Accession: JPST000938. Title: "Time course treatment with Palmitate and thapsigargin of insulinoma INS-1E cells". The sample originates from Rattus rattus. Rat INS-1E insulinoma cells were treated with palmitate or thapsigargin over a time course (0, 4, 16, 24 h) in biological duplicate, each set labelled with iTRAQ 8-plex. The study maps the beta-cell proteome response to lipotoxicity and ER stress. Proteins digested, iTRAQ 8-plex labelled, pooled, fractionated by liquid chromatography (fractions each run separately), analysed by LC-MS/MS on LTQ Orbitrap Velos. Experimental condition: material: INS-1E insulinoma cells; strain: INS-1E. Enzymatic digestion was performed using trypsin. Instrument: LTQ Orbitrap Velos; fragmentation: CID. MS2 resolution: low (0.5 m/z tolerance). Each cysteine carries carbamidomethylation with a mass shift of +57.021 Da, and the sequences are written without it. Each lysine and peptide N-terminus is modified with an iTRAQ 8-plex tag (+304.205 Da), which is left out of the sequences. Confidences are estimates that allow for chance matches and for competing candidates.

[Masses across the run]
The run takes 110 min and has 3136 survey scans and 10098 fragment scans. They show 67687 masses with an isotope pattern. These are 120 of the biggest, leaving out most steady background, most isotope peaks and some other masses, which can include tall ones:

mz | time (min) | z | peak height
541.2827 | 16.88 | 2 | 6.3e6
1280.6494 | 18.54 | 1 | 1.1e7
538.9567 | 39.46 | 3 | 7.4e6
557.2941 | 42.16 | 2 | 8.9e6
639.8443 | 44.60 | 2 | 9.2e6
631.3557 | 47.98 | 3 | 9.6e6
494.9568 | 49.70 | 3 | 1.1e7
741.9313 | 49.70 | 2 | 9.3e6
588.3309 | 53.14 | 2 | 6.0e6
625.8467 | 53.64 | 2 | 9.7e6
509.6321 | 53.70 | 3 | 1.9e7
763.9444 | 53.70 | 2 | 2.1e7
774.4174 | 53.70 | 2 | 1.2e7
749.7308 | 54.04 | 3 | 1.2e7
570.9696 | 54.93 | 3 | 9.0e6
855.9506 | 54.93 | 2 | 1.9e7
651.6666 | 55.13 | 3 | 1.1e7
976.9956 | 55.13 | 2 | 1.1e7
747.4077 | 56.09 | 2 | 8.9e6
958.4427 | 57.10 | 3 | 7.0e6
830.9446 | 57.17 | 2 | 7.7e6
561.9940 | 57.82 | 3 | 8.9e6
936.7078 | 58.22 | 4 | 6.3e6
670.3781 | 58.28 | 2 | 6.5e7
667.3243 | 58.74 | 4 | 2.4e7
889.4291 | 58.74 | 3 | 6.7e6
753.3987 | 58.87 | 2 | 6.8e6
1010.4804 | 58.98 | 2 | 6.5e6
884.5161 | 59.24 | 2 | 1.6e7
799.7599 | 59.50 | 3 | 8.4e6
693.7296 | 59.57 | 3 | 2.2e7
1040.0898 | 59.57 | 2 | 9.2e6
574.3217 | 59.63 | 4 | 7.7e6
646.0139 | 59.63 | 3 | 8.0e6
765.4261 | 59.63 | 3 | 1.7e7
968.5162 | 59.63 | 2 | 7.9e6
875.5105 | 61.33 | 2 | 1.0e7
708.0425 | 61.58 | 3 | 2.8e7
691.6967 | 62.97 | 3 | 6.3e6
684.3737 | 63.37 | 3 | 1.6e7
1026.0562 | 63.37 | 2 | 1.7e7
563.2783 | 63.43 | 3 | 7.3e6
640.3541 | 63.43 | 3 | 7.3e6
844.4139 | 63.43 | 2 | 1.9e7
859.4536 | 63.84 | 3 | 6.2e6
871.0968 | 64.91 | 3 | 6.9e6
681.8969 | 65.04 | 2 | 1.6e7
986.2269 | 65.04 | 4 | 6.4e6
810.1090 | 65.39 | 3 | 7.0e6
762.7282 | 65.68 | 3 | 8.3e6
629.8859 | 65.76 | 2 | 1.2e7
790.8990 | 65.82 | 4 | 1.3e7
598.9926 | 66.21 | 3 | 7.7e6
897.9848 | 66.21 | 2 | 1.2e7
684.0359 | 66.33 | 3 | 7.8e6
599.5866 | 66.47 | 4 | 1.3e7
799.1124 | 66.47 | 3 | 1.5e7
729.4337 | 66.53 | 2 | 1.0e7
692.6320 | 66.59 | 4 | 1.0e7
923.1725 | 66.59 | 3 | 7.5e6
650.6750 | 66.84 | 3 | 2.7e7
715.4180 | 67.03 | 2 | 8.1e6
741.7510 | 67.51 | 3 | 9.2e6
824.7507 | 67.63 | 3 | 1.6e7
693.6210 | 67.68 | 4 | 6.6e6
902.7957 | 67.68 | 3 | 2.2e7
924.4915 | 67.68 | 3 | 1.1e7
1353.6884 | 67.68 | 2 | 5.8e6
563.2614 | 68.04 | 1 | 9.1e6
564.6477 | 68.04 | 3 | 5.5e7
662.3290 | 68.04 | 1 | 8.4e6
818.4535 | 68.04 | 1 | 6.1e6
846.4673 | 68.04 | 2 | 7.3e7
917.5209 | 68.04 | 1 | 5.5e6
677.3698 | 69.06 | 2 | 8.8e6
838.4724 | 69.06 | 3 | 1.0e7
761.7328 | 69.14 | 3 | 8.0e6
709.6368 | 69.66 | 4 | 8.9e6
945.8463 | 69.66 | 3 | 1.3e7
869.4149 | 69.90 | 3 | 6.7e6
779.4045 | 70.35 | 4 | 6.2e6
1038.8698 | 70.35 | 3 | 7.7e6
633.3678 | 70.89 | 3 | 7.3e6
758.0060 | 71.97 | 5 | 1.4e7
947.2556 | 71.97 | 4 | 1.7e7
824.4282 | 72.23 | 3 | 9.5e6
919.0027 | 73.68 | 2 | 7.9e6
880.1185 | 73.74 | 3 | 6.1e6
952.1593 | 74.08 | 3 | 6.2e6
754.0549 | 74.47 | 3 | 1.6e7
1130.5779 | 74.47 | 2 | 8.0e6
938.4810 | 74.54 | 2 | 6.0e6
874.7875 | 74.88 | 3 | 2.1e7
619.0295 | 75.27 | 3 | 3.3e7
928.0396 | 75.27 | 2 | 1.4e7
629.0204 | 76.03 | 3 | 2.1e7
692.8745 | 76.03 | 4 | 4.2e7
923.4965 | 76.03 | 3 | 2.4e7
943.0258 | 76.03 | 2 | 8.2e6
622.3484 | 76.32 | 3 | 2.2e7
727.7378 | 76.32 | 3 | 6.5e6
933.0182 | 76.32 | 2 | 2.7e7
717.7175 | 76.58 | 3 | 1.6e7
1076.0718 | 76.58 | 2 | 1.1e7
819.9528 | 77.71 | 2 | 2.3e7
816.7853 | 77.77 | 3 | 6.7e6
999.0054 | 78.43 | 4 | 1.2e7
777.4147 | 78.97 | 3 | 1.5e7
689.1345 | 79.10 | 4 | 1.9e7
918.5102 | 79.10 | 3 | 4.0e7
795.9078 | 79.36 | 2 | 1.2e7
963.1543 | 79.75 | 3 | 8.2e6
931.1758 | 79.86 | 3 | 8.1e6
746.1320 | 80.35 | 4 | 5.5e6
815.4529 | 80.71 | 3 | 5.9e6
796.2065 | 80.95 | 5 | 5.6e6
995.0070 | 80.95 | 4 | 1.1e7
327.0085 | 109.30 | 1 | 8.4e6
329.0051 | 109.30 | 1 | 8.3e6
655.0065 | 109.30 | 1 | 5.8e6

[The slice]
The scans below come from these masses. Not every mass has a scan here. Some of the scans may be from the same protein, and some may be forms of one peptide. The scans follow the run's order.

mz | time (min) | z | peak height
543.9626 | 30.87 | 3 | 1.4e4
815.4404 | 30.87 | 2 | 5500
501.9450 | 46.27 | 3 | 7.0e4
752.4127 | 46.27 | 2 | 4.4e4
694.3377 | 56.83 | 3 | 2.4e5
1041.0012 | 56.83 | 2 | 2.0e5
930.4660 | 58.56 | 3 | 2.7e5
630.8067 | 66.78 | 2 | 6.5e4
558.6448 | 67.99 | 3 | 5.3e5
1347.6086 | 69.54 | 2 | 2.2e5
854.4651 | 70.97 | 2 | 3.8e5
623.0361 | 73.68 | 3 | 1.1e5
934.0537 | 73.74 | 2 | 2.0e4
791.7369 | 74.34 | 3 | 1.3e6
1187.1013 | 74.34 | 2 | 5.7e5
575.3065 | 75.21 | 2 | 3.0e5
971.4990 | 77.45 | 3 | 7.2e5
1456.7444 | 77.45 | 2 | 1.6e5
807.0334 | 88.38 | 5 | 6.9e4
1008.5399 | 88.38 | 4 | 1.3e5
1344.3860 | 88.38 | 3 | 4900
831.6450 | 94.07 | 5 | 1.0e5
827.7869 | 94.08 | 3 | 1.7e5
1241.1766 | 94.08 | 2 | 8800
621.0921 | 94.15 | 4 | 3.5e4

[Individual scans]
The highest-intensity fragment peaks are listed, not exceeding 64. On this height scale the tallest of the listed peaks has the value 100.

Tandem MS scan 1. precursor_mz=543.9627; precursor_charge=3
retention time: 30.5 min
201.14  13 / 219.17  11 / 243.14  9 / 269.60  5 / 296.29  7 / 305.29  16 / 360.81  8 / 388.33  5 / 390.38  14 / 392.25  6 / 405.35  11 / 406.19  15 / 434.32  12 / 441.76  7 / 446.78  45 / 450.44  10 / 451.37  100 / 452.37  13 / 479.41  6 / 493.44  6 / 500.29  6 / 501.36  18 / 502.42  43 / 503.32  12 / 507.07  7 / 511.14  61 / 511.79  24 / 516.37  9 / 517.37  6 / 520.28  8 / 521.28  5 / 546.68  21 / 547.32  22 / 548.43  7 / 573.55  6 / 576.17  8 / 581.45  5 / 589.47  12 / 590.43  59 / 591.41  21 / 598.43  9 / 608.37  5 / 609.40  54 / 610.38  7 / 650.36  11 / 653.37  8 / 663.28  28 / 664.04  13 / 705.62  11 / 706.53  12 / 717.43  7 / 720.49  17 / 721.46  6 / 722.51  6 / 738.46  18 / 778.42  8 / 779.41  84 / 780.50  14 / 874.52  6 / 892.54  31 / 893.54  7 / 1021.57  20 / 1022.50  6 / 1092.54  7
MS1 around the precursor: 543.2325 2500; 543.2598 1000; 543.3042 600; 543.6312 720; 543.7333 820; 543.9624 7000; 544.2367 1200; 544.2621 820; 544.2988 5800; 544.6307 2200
What each peak is:
mz,ion
451.37,y1
609.40,y3
305.29,y3²⁺
738.46,y4
392.25,b1
650.36,b3
779.41,b4
390.38,b4²⁺
892.54,b5
446.78,b5²⁺
1021.57,b6
511.14,b6²⁺
1092.54,b7
590.43,b8²⁺
434.32,y1-NH3
720.49,y4-H2O
360.81,y4-H2O²⁺
874.52,b5-H2O
502.42,b6-H2O²⁺
581.45,b8-H2O²⁺
493.44,a2
452.37,y1 M+1
610.38,y3 M+1
780.50,b4 M+1
893.54,b5 M+1
1022.50,b6 M+1
Top candidate: SEEELEASK
Assignment confidence: confident
Could also be: none close

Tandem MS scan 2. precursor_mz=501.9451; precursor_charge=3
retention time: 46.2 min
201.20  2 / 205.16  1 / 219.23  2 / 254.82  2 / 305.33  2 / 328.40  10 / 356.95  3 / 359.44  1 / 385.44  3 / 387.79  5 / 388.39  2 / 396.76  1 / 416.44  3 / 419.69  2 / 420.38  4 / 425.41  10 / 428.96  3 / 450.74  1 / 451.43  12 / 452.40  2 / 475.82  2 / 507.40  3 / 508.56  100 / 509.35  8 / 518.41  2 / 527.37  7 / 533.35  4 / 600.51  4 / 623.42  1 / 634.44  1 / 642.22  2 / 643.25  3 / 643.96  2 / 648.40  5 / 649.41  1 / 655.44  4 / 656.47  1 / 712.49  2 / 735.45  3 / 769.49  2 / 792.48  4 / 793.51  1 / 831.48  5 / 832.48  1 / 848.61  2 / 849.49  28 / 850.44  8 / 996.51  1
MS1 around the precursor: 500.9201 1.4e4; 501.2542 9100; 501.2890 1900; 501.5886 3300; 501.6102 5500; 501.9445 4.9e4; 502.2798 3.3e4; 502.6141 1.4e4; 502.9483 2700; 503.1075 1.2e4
What each peak is:
mz,ion
451.43,y1
508.56,y2
254.82,y2²⁺
655.44,y3
328.40,y3²⁺
712.49,y4
356.95,y4²⁺
769.49,y5
385.44,y5²⁺
428.96,y6²⁺
420.38,b1
533.35,b2
648.40,b3
735.45,b4
792.48,b5
849.49,b6
425.41,b6²⁺
996.51,b7
527.37,b8²⁺
387.79,b5-H2O²⁺
831.48,b6-H2O
416.44,b6-H2O²⁺
452.40,y1 M+1
649.41,b3 M+1
656.47,y3 M+1
793.51,b5 M+1
832.48,b6-H2O M+1
850.44,b6 M+1
Top candidate: DLDSGGFGK
Assignment confidence: confident
Could also be: none close

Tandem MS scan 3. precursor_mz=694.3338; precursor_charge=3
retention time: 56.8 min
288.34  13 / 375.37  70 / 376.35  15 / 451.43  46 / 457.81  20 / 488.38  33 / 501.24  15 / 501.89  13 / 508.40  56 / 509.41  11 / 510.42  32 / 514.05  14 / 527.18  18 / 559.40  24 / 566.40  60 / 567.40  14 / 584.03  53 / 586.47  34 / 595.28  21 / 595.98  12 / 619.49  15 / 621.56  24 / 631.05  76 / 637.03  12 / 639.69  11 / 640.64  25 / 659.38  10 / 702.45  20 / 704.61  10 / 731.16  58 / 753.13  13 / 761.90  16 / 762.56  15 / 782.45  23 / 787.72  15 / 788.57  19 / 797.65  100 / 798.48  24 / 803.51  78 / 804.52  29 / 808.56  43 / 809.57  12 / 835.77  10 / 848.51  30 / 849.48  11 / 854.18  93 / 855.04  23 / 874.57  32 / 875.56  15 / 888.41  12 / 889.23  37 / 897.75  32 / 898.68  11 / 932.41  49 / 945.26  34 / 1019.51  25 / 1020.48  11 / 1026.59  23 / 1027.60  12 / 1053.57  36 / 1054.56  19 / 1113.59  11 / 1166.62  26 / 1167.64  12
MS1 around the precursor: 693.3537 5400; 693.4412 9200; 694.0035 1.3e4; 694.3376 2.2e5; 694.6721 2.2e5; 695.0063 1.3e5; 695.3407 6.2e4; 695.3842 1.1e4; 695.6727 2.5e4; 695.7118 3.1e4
What each peak is:
mz,ion
288.34,y2
375.37,y3
488.38,y4
559.40,y5
874.57,y8
702.45,b3
932.41,b5
1019.51,b6
704.61,b10²⁺
761.90,b11²⁺
797.65,b12²⁺
854.18,b13²⁺
897.75,b14²⁺
753.13,b11-H2O²⁺
788.57,b12-H2O²⁺
945.26,b15-H2O²⁺
631.05,b9-H2O²⁺ or y12-H2O²⁺
803.51,y7 or b4
376.35,y3 M+1
875.56,y8 M+1
1020.48,b6 M+1
Top candidate: SYM(ox)TESSTAEDALSIR
Assignment confidence: probable
Could also be: none close

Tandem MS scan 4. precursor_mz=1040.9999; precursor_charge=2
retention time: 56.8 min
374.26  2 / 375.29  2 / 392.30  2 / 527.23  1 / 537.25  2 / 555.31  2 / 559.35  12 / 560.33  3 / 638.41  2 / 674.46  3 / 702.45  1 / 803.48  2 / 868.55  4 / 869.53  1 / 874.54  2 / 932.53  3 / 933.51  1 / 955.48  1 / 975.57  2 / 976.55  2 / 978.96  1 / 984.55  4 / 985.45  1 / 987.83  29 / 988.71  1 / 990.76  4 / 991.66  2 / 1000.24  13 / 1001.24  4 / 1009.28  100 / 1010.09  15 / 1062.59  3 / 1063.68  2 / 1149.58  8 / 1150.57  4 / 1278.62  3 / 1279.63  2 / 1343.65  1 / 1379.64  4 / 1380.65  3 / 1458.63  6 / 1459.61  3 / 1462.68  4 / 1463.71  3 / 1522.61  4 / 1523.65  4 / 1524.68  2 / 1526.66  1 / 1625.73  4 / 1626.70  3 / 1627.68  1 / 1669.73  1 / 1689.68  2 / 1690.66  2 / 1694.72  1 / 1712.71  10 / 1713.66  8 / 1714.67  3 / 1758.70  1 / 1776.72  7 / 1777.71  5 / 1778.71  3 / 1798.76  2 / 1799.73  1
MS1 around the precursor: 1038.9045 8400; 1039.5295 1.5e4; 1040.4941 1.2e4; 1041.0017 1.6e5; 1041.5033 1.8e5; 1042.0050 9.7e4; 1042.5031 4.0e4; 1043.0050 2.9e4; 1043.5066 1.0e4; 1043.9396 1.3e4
What each peak is:
mz,ion
559.35,y5
975.57,y9
1062.59,y10
1149.58,y11
392.30,b1
555.31,b2
932.53,b5
1522.61,b11
560.33,y5 M+1
933.51,b5 M+1
1063.68,y10 M+1
1150.57,y11 M+1
1523.65,b11 M+1
Top candidate: SYM(ox)TESSTAEDALSIR
Assignment confidence: probable
Could also be: none close

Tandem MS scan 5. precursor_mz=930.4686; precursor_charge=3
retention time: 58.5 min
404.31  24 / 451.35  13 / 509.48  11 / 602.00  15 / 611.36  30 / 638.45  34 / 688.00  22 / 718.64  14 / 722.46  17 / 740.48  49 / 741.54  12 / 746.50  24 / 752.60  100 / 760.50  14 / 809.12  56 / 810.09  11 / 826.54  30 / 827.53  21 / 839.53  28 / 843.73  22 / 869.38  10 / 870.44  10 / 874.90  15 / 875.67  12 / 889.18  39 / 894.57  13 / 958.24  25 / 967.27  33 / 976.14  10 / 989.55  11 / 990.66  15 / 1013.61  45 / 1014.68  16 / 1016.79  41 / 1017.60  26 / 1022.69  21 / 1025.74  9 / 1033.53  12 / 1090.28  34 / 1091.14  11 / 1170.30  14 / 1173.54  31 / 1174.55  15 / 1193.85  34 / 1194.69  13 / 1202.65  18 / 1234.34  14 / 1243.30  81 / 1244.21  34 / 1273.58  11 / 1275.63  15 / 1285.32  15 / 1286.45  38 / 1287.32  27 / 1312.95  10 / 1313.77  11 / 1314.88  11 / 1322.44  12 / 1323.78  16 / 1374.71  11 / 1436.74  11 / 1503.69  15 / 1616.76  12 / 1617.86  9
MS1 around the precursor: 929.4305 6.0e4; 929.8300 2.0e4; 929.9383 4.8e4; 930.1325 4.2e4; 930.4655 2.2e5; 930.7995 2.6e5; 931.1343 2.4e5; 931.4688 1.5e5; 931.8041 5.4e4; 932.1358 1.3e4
What each peak is:
mz,ion
451.35,y1
611.36,y2
740.48,y3
839.53,y4
1013.61,y6
1173.54,y7
1022.69,y14²⁺
1193.85,y17²⁺
404.31,b1
746.50,b4
509.48,b6²⁺
1275.63,b8
638.45,b8²⁺
1374.71,b9
688.00,b9²⁺
1503.69,b10
752.60,b10²⁺
1616.76,b11
809.12,b11²⁺
889.18,b12²⁺
976.14,b14²⁺
1025.74,b15²⁺
1090.28,b16²⁺
1170.30,b17²⁺
722.46,y3-H2O
967.27,b14-H2O²⁺
1016.79,b15-H2O²⁺
989.55,a6
741.54,y3 M+1
1014.68,y6 M+1
1174.55,y7 M+1
1617.86,b11 M+1
Top candidate: VLNDRDEEVELCSSVECK
Assignment confidence: confident
Could also be: none close

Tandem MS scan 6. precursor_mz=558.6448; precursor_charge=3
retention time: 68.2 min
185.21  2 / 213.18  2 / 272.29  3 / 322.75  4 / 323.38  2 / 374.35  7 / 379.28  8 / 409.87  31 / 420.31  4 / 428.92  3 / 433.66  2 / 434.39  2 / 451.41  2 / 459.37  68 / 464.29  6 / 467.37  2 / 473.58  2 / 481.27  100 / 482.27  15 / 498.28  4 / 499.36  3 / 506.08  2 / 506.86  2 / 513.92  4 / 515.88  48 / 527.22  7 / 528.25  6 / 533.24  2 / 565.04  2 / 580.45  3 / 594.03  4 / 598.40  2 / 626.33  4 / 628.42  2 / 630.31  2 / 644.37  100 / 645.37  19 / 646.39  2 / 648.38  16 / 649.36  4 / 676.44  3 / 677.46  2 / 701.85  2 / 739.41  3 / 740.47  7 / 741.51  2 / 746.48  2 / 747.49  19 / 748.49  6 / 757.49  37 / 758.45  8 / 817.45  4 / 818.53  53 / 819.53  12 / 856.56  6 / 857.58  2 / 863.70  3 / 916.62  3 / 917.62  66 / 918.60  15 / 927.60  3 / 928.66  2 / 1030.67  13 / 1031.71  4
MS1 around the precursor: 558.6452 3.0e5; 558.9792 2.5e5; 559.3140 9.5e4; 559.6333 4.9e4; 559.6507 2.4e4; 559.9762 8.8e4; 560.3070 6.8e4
What each peak is:
mz,ion
272.29,y2
644.37,y6
322.75,y6²⁺
757.49,y7
379.28,y7²⁺
856.56,y8
428.92,y8²⁺
927.60,y9
464.29,y9²⁺
513.92,y10²⁺
420.31,b1
648.38,b3
747.49,b4
818.53,b5
409.87,b5²⁺
917.62,b6
459.37,b6²⁺
1030.67,b7
515.88,b7²⁺
594.03,b9²⁺
527.22,y5-H2O
626.33,y6-H2O
739.41,y7-H2O
740.47,y7-NH3
645.37,y6 M+1
649.36,b3 M+1
748.49,b4 M+1
758.45,y7 M+1
819.53,b5 M+1
857.58,y8 M+1
918.60,b6 M+1
928.66,y9 M+1
1031.71,b7 M+1
Top candidate: DLDVAVLVGS(-h2o)M(ox)PR
Assignment confidence: probable
Could also be: none close

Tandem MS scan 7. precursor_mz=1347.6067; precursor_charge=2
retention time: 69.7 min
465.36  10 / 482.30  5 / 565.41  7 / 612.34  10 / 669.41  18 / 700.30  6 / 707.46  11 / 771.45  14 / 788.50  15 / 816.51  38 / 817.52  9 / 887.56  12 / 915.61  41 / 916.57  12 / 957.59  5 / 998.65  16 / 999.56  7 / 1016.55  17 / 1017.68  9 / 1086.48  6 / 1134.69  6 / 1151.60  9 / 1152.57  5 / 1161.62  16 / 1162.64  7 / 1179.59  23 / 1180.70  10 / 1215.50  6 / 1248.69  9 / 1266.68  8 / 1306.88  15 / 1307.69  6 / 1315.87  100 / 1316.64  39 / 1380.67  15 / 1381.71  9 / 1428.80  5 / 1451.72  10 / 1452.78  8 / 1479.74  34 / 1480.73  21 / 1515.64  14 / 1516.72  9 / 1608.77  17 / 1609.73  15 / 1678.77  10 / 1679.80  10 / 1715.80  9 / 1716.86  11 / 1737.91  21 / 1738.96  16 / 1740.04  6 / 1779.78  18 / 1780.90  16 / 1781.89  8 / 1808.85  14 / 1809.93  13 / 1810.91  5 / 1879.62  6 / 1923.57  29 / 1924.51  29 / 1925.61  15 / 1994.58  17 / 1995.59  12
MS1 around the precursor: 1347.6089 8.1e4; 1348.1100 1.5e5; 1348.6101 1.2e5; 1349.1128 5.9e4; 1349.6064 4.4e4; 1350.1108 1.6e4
What each peak is:
mz,ion
482.30,y5
700.30,y7
771.45,y8
957.59,y10
1086.48,y11
1215.50,y12
1428.80,y14
1515.64,y15
1678.77,y16
1779.78,y17
465.36,b1
612.34,b2
669.41,b3
816.51,b4
915.61,b5
1016.55,b6
1179.59,b7
1266.68,b8
1380.67,b9
1479.74,b10
1608.77,b11
1737.91,b12
1808.85,b13
998.65,b6-H2O
1161.62,b7-H2O
1248.69,b8-H2O
788.50,a4
887.56,a5
1151.60,a7
1451.72,a10
817.52,b4 M+1
916.57,b5 M+1
999.56,b6-H2O M+1
1017.68,b6 M+1
1162.64,b7-H2O M+1
1180.70,b7 M+1
1381.71,b9 M+1
1480.73,b10 M+1
1516.72,y15 M+1
1609.73,b11 M+1
1679.80,y16 M+1
1738.96,b12 M+1
1780.90,y17 M+1
1809.93,b13 M+1
Top candidate: CFGFVTYSNVEEADAAM(ox)AASPH
Assignment confidence: likely
Could also be: CFGFVTYSNVEEADAAMAASP(ox)H, unlikely; CFGFVTYSNVEEADAAMAASPH(ox), unlikely
The peaks do not settle the modification site.

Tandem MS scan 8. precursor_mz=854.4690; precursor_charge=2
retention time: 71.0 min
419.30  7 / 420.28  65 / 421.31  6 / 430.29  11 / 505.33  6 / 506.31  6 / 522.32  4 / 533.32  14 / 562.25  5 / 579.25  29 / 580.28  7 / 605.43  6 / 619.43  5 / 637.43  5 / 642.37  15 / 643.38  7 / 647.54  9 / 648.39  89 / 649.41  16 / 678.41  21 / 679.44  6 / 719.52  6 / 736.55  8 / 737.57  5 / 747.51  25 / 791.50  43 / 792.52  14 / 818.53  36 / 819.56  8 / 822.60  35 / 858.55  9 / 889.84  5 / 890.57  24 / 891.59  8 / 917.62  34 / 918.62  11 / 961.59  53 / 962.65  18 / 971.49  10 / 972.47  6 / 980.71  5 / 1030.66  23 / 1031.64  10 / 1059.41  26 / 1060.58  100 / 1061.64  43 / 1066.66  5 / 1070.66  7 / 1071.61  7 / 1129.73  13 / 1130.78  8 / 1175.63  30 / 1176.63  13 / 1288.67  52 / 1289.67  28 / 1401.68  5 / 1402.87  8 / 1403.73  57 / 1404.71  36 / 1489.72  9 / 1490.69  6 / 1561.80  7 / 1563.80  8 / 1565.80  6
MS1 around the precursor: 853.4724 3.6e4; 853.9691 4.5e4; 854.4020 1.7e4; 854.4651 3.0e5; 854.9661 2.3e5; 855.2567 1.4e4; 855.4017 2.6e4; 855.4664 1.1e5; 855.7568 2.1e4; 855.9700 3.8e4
Against scan 6, the neutral mass is about 34.01 Da heavier. Recurring here: that scan's b1, b3, b4, b5, b6 and b7. Shifted by that mass: scan 6's y6 to 678.41, y7 to 791.50, y8 to 890.57, y9 to 961.59.
What each peak is:
mz,ion
522.32,y4
579.25,y5
678.41,y6
791.50,y7
890.57,y8
961.59,y9
1060.58,y10
1175.63,y11
1288.67,y12
420.28,b1
533.32,b2
648.39,b3
747.51,b4
818.53,b5
917.62,b6
1030.66,b7
1129.73,b8
562.25,y5-NH3
719.52,a4
421.31,b1 M+1
580.28,y5 M+1
649.41,b3 M+1
679.44,y6 M+1
792.52,y7 M+1
819.56,b5 M+1
891.59,y8 M+1
918.62,b6 M+1
962.65,y9 M+1
1031.64,b7 M+1
1061.64,y10 M+1
1130.78,b8 M+1
1176.63,y11 M+1
1289.67,y12 M+1
Top candidate: DLDVAVLVGSM(diox)PR
Assignment confidence: possible
Could also be: none close

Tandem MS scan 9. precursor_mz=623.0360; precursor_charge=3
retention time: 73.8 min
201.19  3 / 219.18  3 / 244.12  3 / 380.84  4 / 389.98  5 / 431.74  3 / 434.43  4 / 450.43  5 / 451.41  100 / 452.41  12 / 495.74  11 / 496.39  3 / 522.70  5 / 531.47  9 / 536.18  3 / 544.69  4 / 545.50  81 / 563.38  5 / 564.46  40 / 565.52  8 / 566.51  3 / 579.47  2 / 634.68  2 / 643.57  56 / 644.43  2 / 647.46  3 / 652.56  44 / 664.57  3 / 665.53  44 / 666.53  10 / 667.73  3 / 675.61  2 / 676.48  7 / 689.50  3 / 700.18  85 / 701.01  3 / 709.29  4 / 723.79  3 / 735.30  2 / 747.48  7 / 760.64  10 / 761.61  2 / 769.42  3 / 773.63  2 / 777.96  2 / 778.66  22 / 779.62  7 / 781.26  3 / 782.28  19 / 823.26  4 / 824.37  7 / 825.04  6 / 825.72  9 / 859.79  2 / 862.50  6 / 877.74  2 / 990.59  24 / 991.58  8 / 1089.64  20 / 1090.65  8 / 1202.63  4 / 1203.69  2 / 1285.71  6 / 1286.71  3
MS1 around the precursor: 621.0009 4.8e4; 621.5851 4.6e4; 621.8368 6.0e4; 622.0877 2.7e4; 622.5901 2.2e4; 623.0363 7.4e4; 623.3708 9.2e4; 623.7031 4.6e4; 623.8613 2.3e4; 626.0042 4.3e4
What each peak is:
mz,ion
451.41,y1
564.46,y2
665.53,y3
778.66,y4
389.98,y4²⁺
877.74,y5
563.38,b2
676.48,b3
747.48,b4
862.50,b5
990.59,b6
495.74,b6²⁺
1089.64,b7
545.50,b7²⁺
1202.63,b8
652.56,b9²⁺
647.46,y3-H2O
760.64,y4-H2O
643.57,b9-H2O²⁺
700.18,b10-H2O²⁺
452.41,y1 M+1
565.52,y2 M+1
666.53,y3 M+1
779.62,y4 M+1
991.58,b6 M+1
1090.65,b7 M+1
1203.69,b8 M+1
Top candidate: EELADQVLTLK
Assignment confidence: confident
Could also be: none close

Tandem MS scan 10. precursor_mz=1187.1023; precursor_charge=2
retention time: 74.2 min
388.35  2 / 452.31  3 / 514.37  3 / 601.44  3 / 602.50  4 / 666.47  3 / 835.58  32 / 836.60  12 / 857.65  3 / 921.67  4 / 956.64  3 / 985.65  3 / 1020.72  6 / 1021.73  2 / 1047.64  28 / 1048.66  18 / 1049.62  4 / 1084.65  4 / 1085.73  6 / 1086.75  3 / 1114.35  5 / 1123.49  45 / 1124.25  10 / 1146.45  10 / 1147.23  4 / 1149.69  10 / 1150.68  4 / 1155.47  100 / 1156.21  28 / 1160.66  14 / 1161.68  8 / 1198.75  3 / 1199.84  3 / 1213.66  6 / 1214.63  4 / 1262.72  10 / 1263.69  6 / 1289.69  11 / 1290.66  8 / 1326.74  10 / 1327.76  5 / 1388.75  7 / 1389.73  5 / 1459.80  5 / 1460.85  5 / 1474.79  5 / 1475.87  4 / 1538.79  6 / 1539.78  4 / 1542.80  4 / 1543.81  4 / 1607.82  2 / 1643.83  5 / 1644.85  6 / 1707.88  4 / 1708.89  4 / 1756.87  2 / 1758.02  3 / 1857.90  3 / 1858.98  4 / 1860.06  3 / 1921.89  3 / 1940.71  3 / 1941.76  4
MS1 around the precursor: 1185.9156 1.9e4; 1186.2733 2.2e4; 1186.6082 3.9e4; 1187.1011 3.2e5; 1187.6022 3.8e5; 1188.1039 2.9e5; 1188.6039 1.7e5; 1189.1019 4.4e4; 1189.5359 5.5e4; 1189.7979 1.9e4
What each peak is:
mz,ion
514.37,y4
601.44,y5
835.58,y7
1047.64,y9
1160.66,y10
1289.69,y11
1388.75,y12
1459.80,y13
1707.88,y15
1921.89,y17
452.31,b1
666.47,b3
985.65,b6
1084.65,b7
1213.66,b8
1326.74,b9
1538.79,b11
1607.82,b12-H2O
836.60,y7 M+1
1048.66,y9 M+1
1161.68,y10 M+1
1214.63,b8 M+1
1290.66,y11 M+1
1327.76,b9 M+1
1389.73,y12 M+1
1460.85,y13 M+1
1539.78,b11 M+1
1708.89,y15 M+1
Top candidate: M(ox)TLTM(ox)AVELPDSFSPELR
Assignment confidence: confident
Could also be: none close

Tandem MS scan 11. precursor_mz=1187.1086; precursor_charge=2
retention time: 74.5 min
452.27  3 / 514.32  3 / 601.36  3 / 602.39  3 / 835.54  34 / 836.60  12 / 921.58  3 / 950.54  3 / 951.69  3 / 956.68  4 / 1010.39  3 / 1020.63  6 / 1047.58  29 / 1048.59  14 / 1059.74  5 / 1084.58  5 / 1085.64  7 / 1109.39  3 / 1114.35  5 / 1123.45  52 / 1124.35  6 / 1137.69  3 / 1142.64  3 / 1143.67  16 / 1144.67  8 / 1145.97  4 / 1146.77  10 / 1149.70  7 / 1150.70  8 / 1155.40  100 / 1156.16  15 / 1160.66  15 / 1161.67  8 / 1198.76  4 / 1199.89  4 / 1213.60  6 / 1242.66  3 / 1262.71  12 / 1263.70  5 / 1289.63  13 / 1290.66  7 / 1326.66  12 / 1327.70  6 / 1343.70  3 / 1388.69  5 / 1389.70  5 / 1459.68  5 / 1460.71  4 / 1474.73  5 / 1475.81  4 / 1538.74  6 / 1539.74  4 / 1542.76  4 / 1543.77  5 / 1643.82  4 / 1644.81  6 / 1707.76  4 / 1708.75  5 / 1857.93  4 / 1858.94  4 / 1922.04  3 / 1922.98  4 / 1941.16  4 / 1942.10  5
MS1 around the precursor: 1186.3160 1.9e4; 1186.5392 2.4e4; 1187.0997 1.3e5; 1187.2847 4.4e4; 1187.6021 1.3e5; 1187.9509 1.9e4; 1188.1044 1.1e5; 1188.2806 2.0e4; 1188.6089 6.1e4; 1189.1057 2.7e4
Same precursor as scan 10 and at about the same time. Recurring here: scan 10's y7, y9, y10, y11, y12, y13, y15 and y17.
What each peak is:
mz,ion
514.32,y4
601.36,y5
835.54,y7
950.54,y8
1047.58,y9
1160.66,y10
1289.63,y11
1388.69,y12
1459.68,y13
1707.76,y15
1922.04,y17
452.27,b1
1084.58,b7
1213.60,b8
1326.66,b9
1538.74,b11
1142.64,y10-H2O
1143.67,y10-NH3
836.60,y7 M+1
1048.59,y9 M+1
1144.67,y10-NH3 M+1
1161.67,y10 M+1
1290.66,y11 M+1
1327.70,b9 M+1
1389.70,y12 M+1
1460.71,y13 M+1
1539.74,b11 M+1
1708.75,y15 M+1
1922.98,y17 M+1
Top candidate: M(ox)TLTM(ox)AVELPDSFSPELR
Assignment confidence: probable
Could also be: none close

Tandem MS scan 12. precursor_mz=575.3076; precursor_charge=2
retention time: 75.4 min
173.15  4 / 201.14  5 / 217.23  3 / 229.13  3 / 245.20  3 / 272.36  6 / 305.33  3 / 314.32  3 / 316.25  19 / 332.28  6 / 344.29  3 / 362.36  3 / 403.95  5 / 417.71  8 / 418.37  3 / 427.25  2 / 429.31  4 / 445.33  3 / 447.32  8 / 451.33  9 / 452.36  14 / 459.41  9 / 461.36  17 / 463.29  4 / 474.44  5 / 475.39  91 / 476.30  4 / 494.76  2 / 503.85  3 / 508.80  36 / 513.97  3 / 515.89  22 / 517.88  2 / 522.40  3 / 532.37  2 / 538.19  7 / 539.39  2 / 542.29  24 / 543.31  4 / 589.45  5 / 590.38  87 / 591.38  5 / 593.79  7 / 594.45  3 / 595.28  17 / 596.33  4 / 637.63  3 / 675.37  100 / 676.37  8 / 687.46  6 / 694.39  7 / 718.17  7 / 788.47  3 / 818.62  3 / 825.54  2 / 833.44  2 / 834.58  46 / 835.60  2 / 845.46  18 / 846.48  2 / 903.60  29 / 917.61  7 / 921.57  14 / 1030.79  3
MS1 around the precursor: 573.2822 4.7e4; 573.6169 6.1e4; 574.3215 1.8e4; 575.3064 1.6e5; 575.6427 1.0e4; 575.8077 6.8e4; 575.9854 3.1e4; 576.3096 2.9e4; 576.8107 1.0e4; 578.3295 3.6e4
What each peak is: none
Top candidate: not identified

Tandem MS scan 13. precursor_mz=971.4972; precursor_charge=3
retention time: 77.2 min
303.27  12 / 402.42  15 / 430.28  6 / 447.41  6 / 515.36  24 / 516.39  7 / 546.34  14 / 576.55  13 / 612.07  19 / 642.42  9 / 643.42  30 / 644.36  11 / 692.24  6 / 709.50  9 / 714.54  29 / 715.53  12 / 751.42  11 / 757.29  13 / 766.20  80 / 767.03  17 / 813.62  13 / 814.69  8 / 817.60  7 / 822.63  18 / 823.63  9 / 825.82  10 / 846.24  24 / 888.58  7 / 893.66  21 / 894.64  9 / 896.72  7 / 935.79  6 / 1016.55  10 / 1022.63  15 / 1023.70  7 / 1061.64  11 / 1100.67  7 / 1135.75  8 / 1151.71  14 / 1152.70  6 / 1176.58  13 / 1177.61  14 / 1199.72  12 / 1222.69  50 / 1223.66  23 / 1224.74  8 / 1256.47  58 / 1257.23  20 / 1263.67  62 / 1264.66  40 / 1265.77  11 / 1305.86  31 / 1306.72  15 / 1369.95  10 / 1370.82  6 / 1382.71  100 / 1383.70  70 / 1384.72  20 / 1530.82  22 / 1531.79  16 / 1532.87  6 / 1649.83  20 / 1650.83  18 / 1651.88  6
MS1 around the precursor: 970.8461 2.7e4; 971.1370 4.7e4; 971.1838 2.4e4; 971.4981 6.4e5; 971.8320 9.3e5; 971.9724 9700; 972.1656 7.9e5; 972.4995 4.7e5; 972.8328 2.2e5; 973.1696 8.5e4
What each peak is:
mz,ion
303.27,y2
515.36,y4
643.42,y5
714.54,y6
813.62,y7
1061.64,y9
1176.58,y10
1263.67,y11
1530.82,y14
766.20,y14²⁺
846.24,y15²⁺
546.34,b3
709.50,b4
822.63,b5
893.66,b6
447.41,b6²⁺
1022.63,b7
1151.71,b8
576.55,b8²⁺
1222.69,b9
612.07,b9²⁺
1382.71,b10
1649.83,b13
825.82,b13²⁺
1135.75,b19²⁺
1199.72,b20²⁺
1256.47,b21²⁺
1305.86,b22²⁺
1369.95,b23²⁺
516.39,y4 M+1
644.36,y5 M+1
715.53,y6 M+1
814.69,y7 M+1
823.63,b5 M+1
894.64,b6 M+1
1023.70,b7 M+1
1152.70,b8 M+1
1223.66,b9 M+1
1264.66,y11 M+1
1383.70,b10 M+1
1531.79,y14 M+1
1650.83,b13 M+1
Top candidate: GAIYLAEEACPGISDTM(ox)VAQLVQR
Assignment confidence: confident
Could also be: none close

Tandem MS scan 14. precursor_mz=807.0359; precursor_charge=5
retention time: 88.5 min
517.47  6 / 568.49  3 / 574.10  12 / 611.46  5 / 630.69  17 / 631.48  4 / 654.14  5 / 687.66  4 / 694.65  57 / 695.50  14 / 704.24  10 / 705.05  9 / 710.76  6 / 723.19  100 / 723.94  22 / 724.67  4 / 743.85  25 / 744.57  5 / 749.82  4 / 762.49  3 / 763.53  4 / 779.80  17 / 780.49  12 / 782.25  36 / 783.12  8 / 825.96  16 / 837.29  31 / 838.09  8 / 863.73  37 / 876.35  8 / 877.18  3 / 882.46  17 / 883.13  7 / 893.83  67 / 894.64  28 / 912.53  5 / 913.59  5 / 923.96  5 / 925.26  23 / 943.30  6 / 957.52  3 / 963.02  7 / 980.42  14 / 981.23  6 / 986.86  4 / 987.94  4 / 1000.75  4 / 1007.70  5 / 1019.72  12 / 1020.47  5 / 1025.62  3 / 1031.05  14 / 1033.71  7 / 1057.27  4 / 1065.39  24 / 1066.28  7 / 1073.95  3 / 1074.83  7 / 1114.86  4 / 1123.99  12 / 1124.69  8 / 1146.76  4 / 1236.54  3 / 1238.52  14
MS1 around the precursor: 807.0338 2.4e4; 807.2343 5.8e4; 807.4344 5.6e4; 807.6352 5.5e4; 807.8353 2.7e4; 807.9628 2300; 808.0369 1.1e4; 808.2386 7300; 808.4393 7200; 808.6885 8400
What each peak is:
mz,ion
694.65,y12²⁺
723.19,y13²⁺
837.29,y15²⁺
893.83,y16²⁺
762.49,b5
863.73,b6
1033.71,b8
1146.76,b9
782.25,b12²⁺
980.42,b16²⁺
1031.05,b17²⁺
1123.99,b19²⁺
957.52,y8-H2O
704.24,y6-H2O or b11²⁺
Top candidate: DAGTLTLGLLFRPEGLTSVIDLGPEADRPEAAEFR
Assignment confidence: probable
Could also be: none close

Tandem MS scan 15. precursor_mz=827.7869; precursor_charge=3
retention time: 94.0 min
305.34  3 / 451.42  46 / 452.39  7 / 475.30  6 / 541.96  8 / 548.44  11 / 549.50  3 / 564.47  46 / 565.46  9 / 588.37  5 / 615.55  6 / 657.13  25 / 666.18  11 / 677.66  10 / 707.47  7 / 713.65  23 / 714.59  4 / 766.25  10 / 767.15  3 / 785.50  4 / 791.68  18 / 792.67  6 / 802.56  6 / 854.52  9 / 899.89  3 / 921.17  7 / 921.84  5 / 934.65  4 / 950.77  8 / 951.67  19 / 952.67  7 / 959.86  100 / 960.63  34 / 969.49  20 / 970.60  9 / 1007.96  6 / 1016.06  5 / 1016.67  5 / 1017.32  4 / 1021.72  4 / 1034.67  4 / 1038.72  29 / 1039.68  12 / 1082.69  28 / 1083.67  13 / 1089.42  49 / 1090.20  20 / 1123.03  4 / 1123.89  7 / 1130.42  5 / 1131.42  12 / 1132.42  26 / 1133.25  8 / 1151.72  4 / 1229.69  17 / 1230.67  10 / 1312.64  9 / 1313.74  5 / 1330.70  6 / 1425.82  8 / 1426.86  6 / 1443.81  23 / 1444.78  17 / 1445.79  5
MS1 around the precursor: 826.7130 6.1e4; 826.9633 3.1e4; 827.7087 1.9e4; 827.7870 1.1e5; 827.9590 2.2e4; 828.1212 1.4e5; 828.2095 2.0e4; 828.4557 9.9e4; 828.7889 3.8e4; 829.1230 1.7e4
What each peak is:
mz,ion
451.42,y1
564.47,y2
677.66,y3
791.68,y4
951.67,y5
1038.72,y6
1151.72,y7
707.47,b4
854.52,b5
969.49,b6
1082.69,b7
541.96,b7²⁺
1229.69,b8
615.55,b8²⁺
1330.70,b9
666.18,b9²⁺
1443.81,b10
766.25,b11²⁺
959.86,b14²⁺
1016.06,b15²⁺
934.65,y5-NH3
1021.72,y6-NH3
657.13,b9-H2O²⁺
1425.82,b10-H2O
713.65,b10-H2O²⁺
950.77,b14-H2O²⁺
452.39,y1 M+1
565.46,y2 M+1
792.67,y4 M+1
952.67,y5 M+1
970.60,b6 M+1
1039.68,y6 M+1
1083.67,b7 M+1
1230.67,b8 M+1
1426.86,b10-H2O M+1
1444.78,b10 M+1
Top candidate: DSSLFDIFTLSCNLLK
Assignment confidence: confident
Could also be: none close

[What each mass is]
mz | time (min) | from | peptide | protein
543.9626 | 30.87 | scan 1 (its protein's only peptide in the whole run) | SEEELEASK | Mical3 (rests on one peptide)
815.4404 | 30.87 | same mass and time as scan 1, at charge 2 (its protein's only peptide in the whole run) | SEEELEASK | Mical3 (rests on one peptide)
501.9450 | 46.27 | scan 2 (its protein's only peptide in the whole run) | DLDSGGFGK | Ripk1 (rests on one peptide)
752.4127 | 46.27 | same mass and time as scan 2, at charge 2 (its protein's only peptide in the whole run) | DLDSGGFGK | Ripk1 (rests on one peptide)
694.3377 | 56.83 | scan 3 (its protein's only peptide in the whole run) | SYM(ox)TESSTAEDALSIR | Nhsl3 (rests on one peptide)
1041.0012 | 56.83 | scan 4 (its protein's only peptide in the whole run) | SYM(ox)TESSTAEDALSIR | Nhsl3 (rests on one peptide)
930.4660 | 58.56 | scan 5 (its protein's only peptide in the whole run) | VLNDRDEEVELCSSVECK | Cluh (rests on one peptide)
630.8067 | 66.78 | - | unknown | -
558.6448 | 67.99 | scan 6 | DLDVAVLVGS(-h2o)M(ox)PR | Mdh1
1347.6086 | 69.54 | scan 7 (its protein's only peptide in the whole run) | CFGFVTYSNVEEADAAM(ox)AASPH (site uncertain) | Hnrnpa0 (rests on one peptide)
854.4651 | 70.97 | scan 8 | DLDVAVLVGSM(diox)PR (uncertain) | Mdh1, if the peptide is right
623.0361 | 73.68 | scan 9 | EELADQVLTLK | Rnf20
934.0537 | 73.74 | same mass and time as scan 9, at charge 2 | EELADQVLTLK | Rnf20
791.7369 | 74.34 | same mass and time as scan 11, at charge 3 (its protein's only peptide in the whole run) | M(ox)TLTM(ox)AVELPDSFSPELR | Grk2 (rests on one peptide)
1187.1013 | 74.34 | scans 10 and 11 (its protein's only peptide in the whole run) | M(ox)TLTM(ox)AVELPDSFSPELR | Grk2 (rests on one peptide)
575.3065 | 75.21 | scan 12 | unknown | -
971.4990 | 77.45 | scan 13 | GAIYLAEEACPGISDTM(ox)VAQLVQR | Stk24
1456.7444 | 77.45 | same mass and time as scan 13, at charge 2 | GAIYLAEEACPGISDTM(ox)VAQLVQR | Stk24
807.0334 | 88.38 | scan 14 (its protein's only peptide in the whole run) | DAGTLTLGLLFRPEGLTSVIDLGPEADRPEAAEFR | Nol6 (rests on one peptide)
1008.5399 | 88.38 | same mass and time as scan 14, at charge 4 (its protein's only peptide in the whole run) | DAGTLTLGLLFRPEGLTSVIDLGPEADRPEAAEFR | Nol6 (rests on one peptide)
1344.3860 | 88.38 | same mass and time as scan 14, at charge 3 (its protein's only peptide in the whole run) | DAGTLTLGLLFRPEGLTSVIDLGPEADRPEAAEFR | Nol6 (rests on one peptide)
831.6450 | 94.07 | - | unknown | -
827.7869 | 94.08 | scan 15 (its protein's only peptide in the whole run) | DSSLFDIFTLSCNLLK | Xpo7 (rests on one peptide)
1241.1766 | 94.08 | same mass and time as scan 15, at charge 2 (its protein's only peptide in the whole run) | DSSLFDIFTLSCNLLK | Xpo7 (rests on one peptide)
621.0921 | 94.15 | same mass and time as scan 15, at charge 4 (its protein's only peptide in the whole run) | DSSLFDIFTLSCNLLK | Xpo7 (rests on one peptide)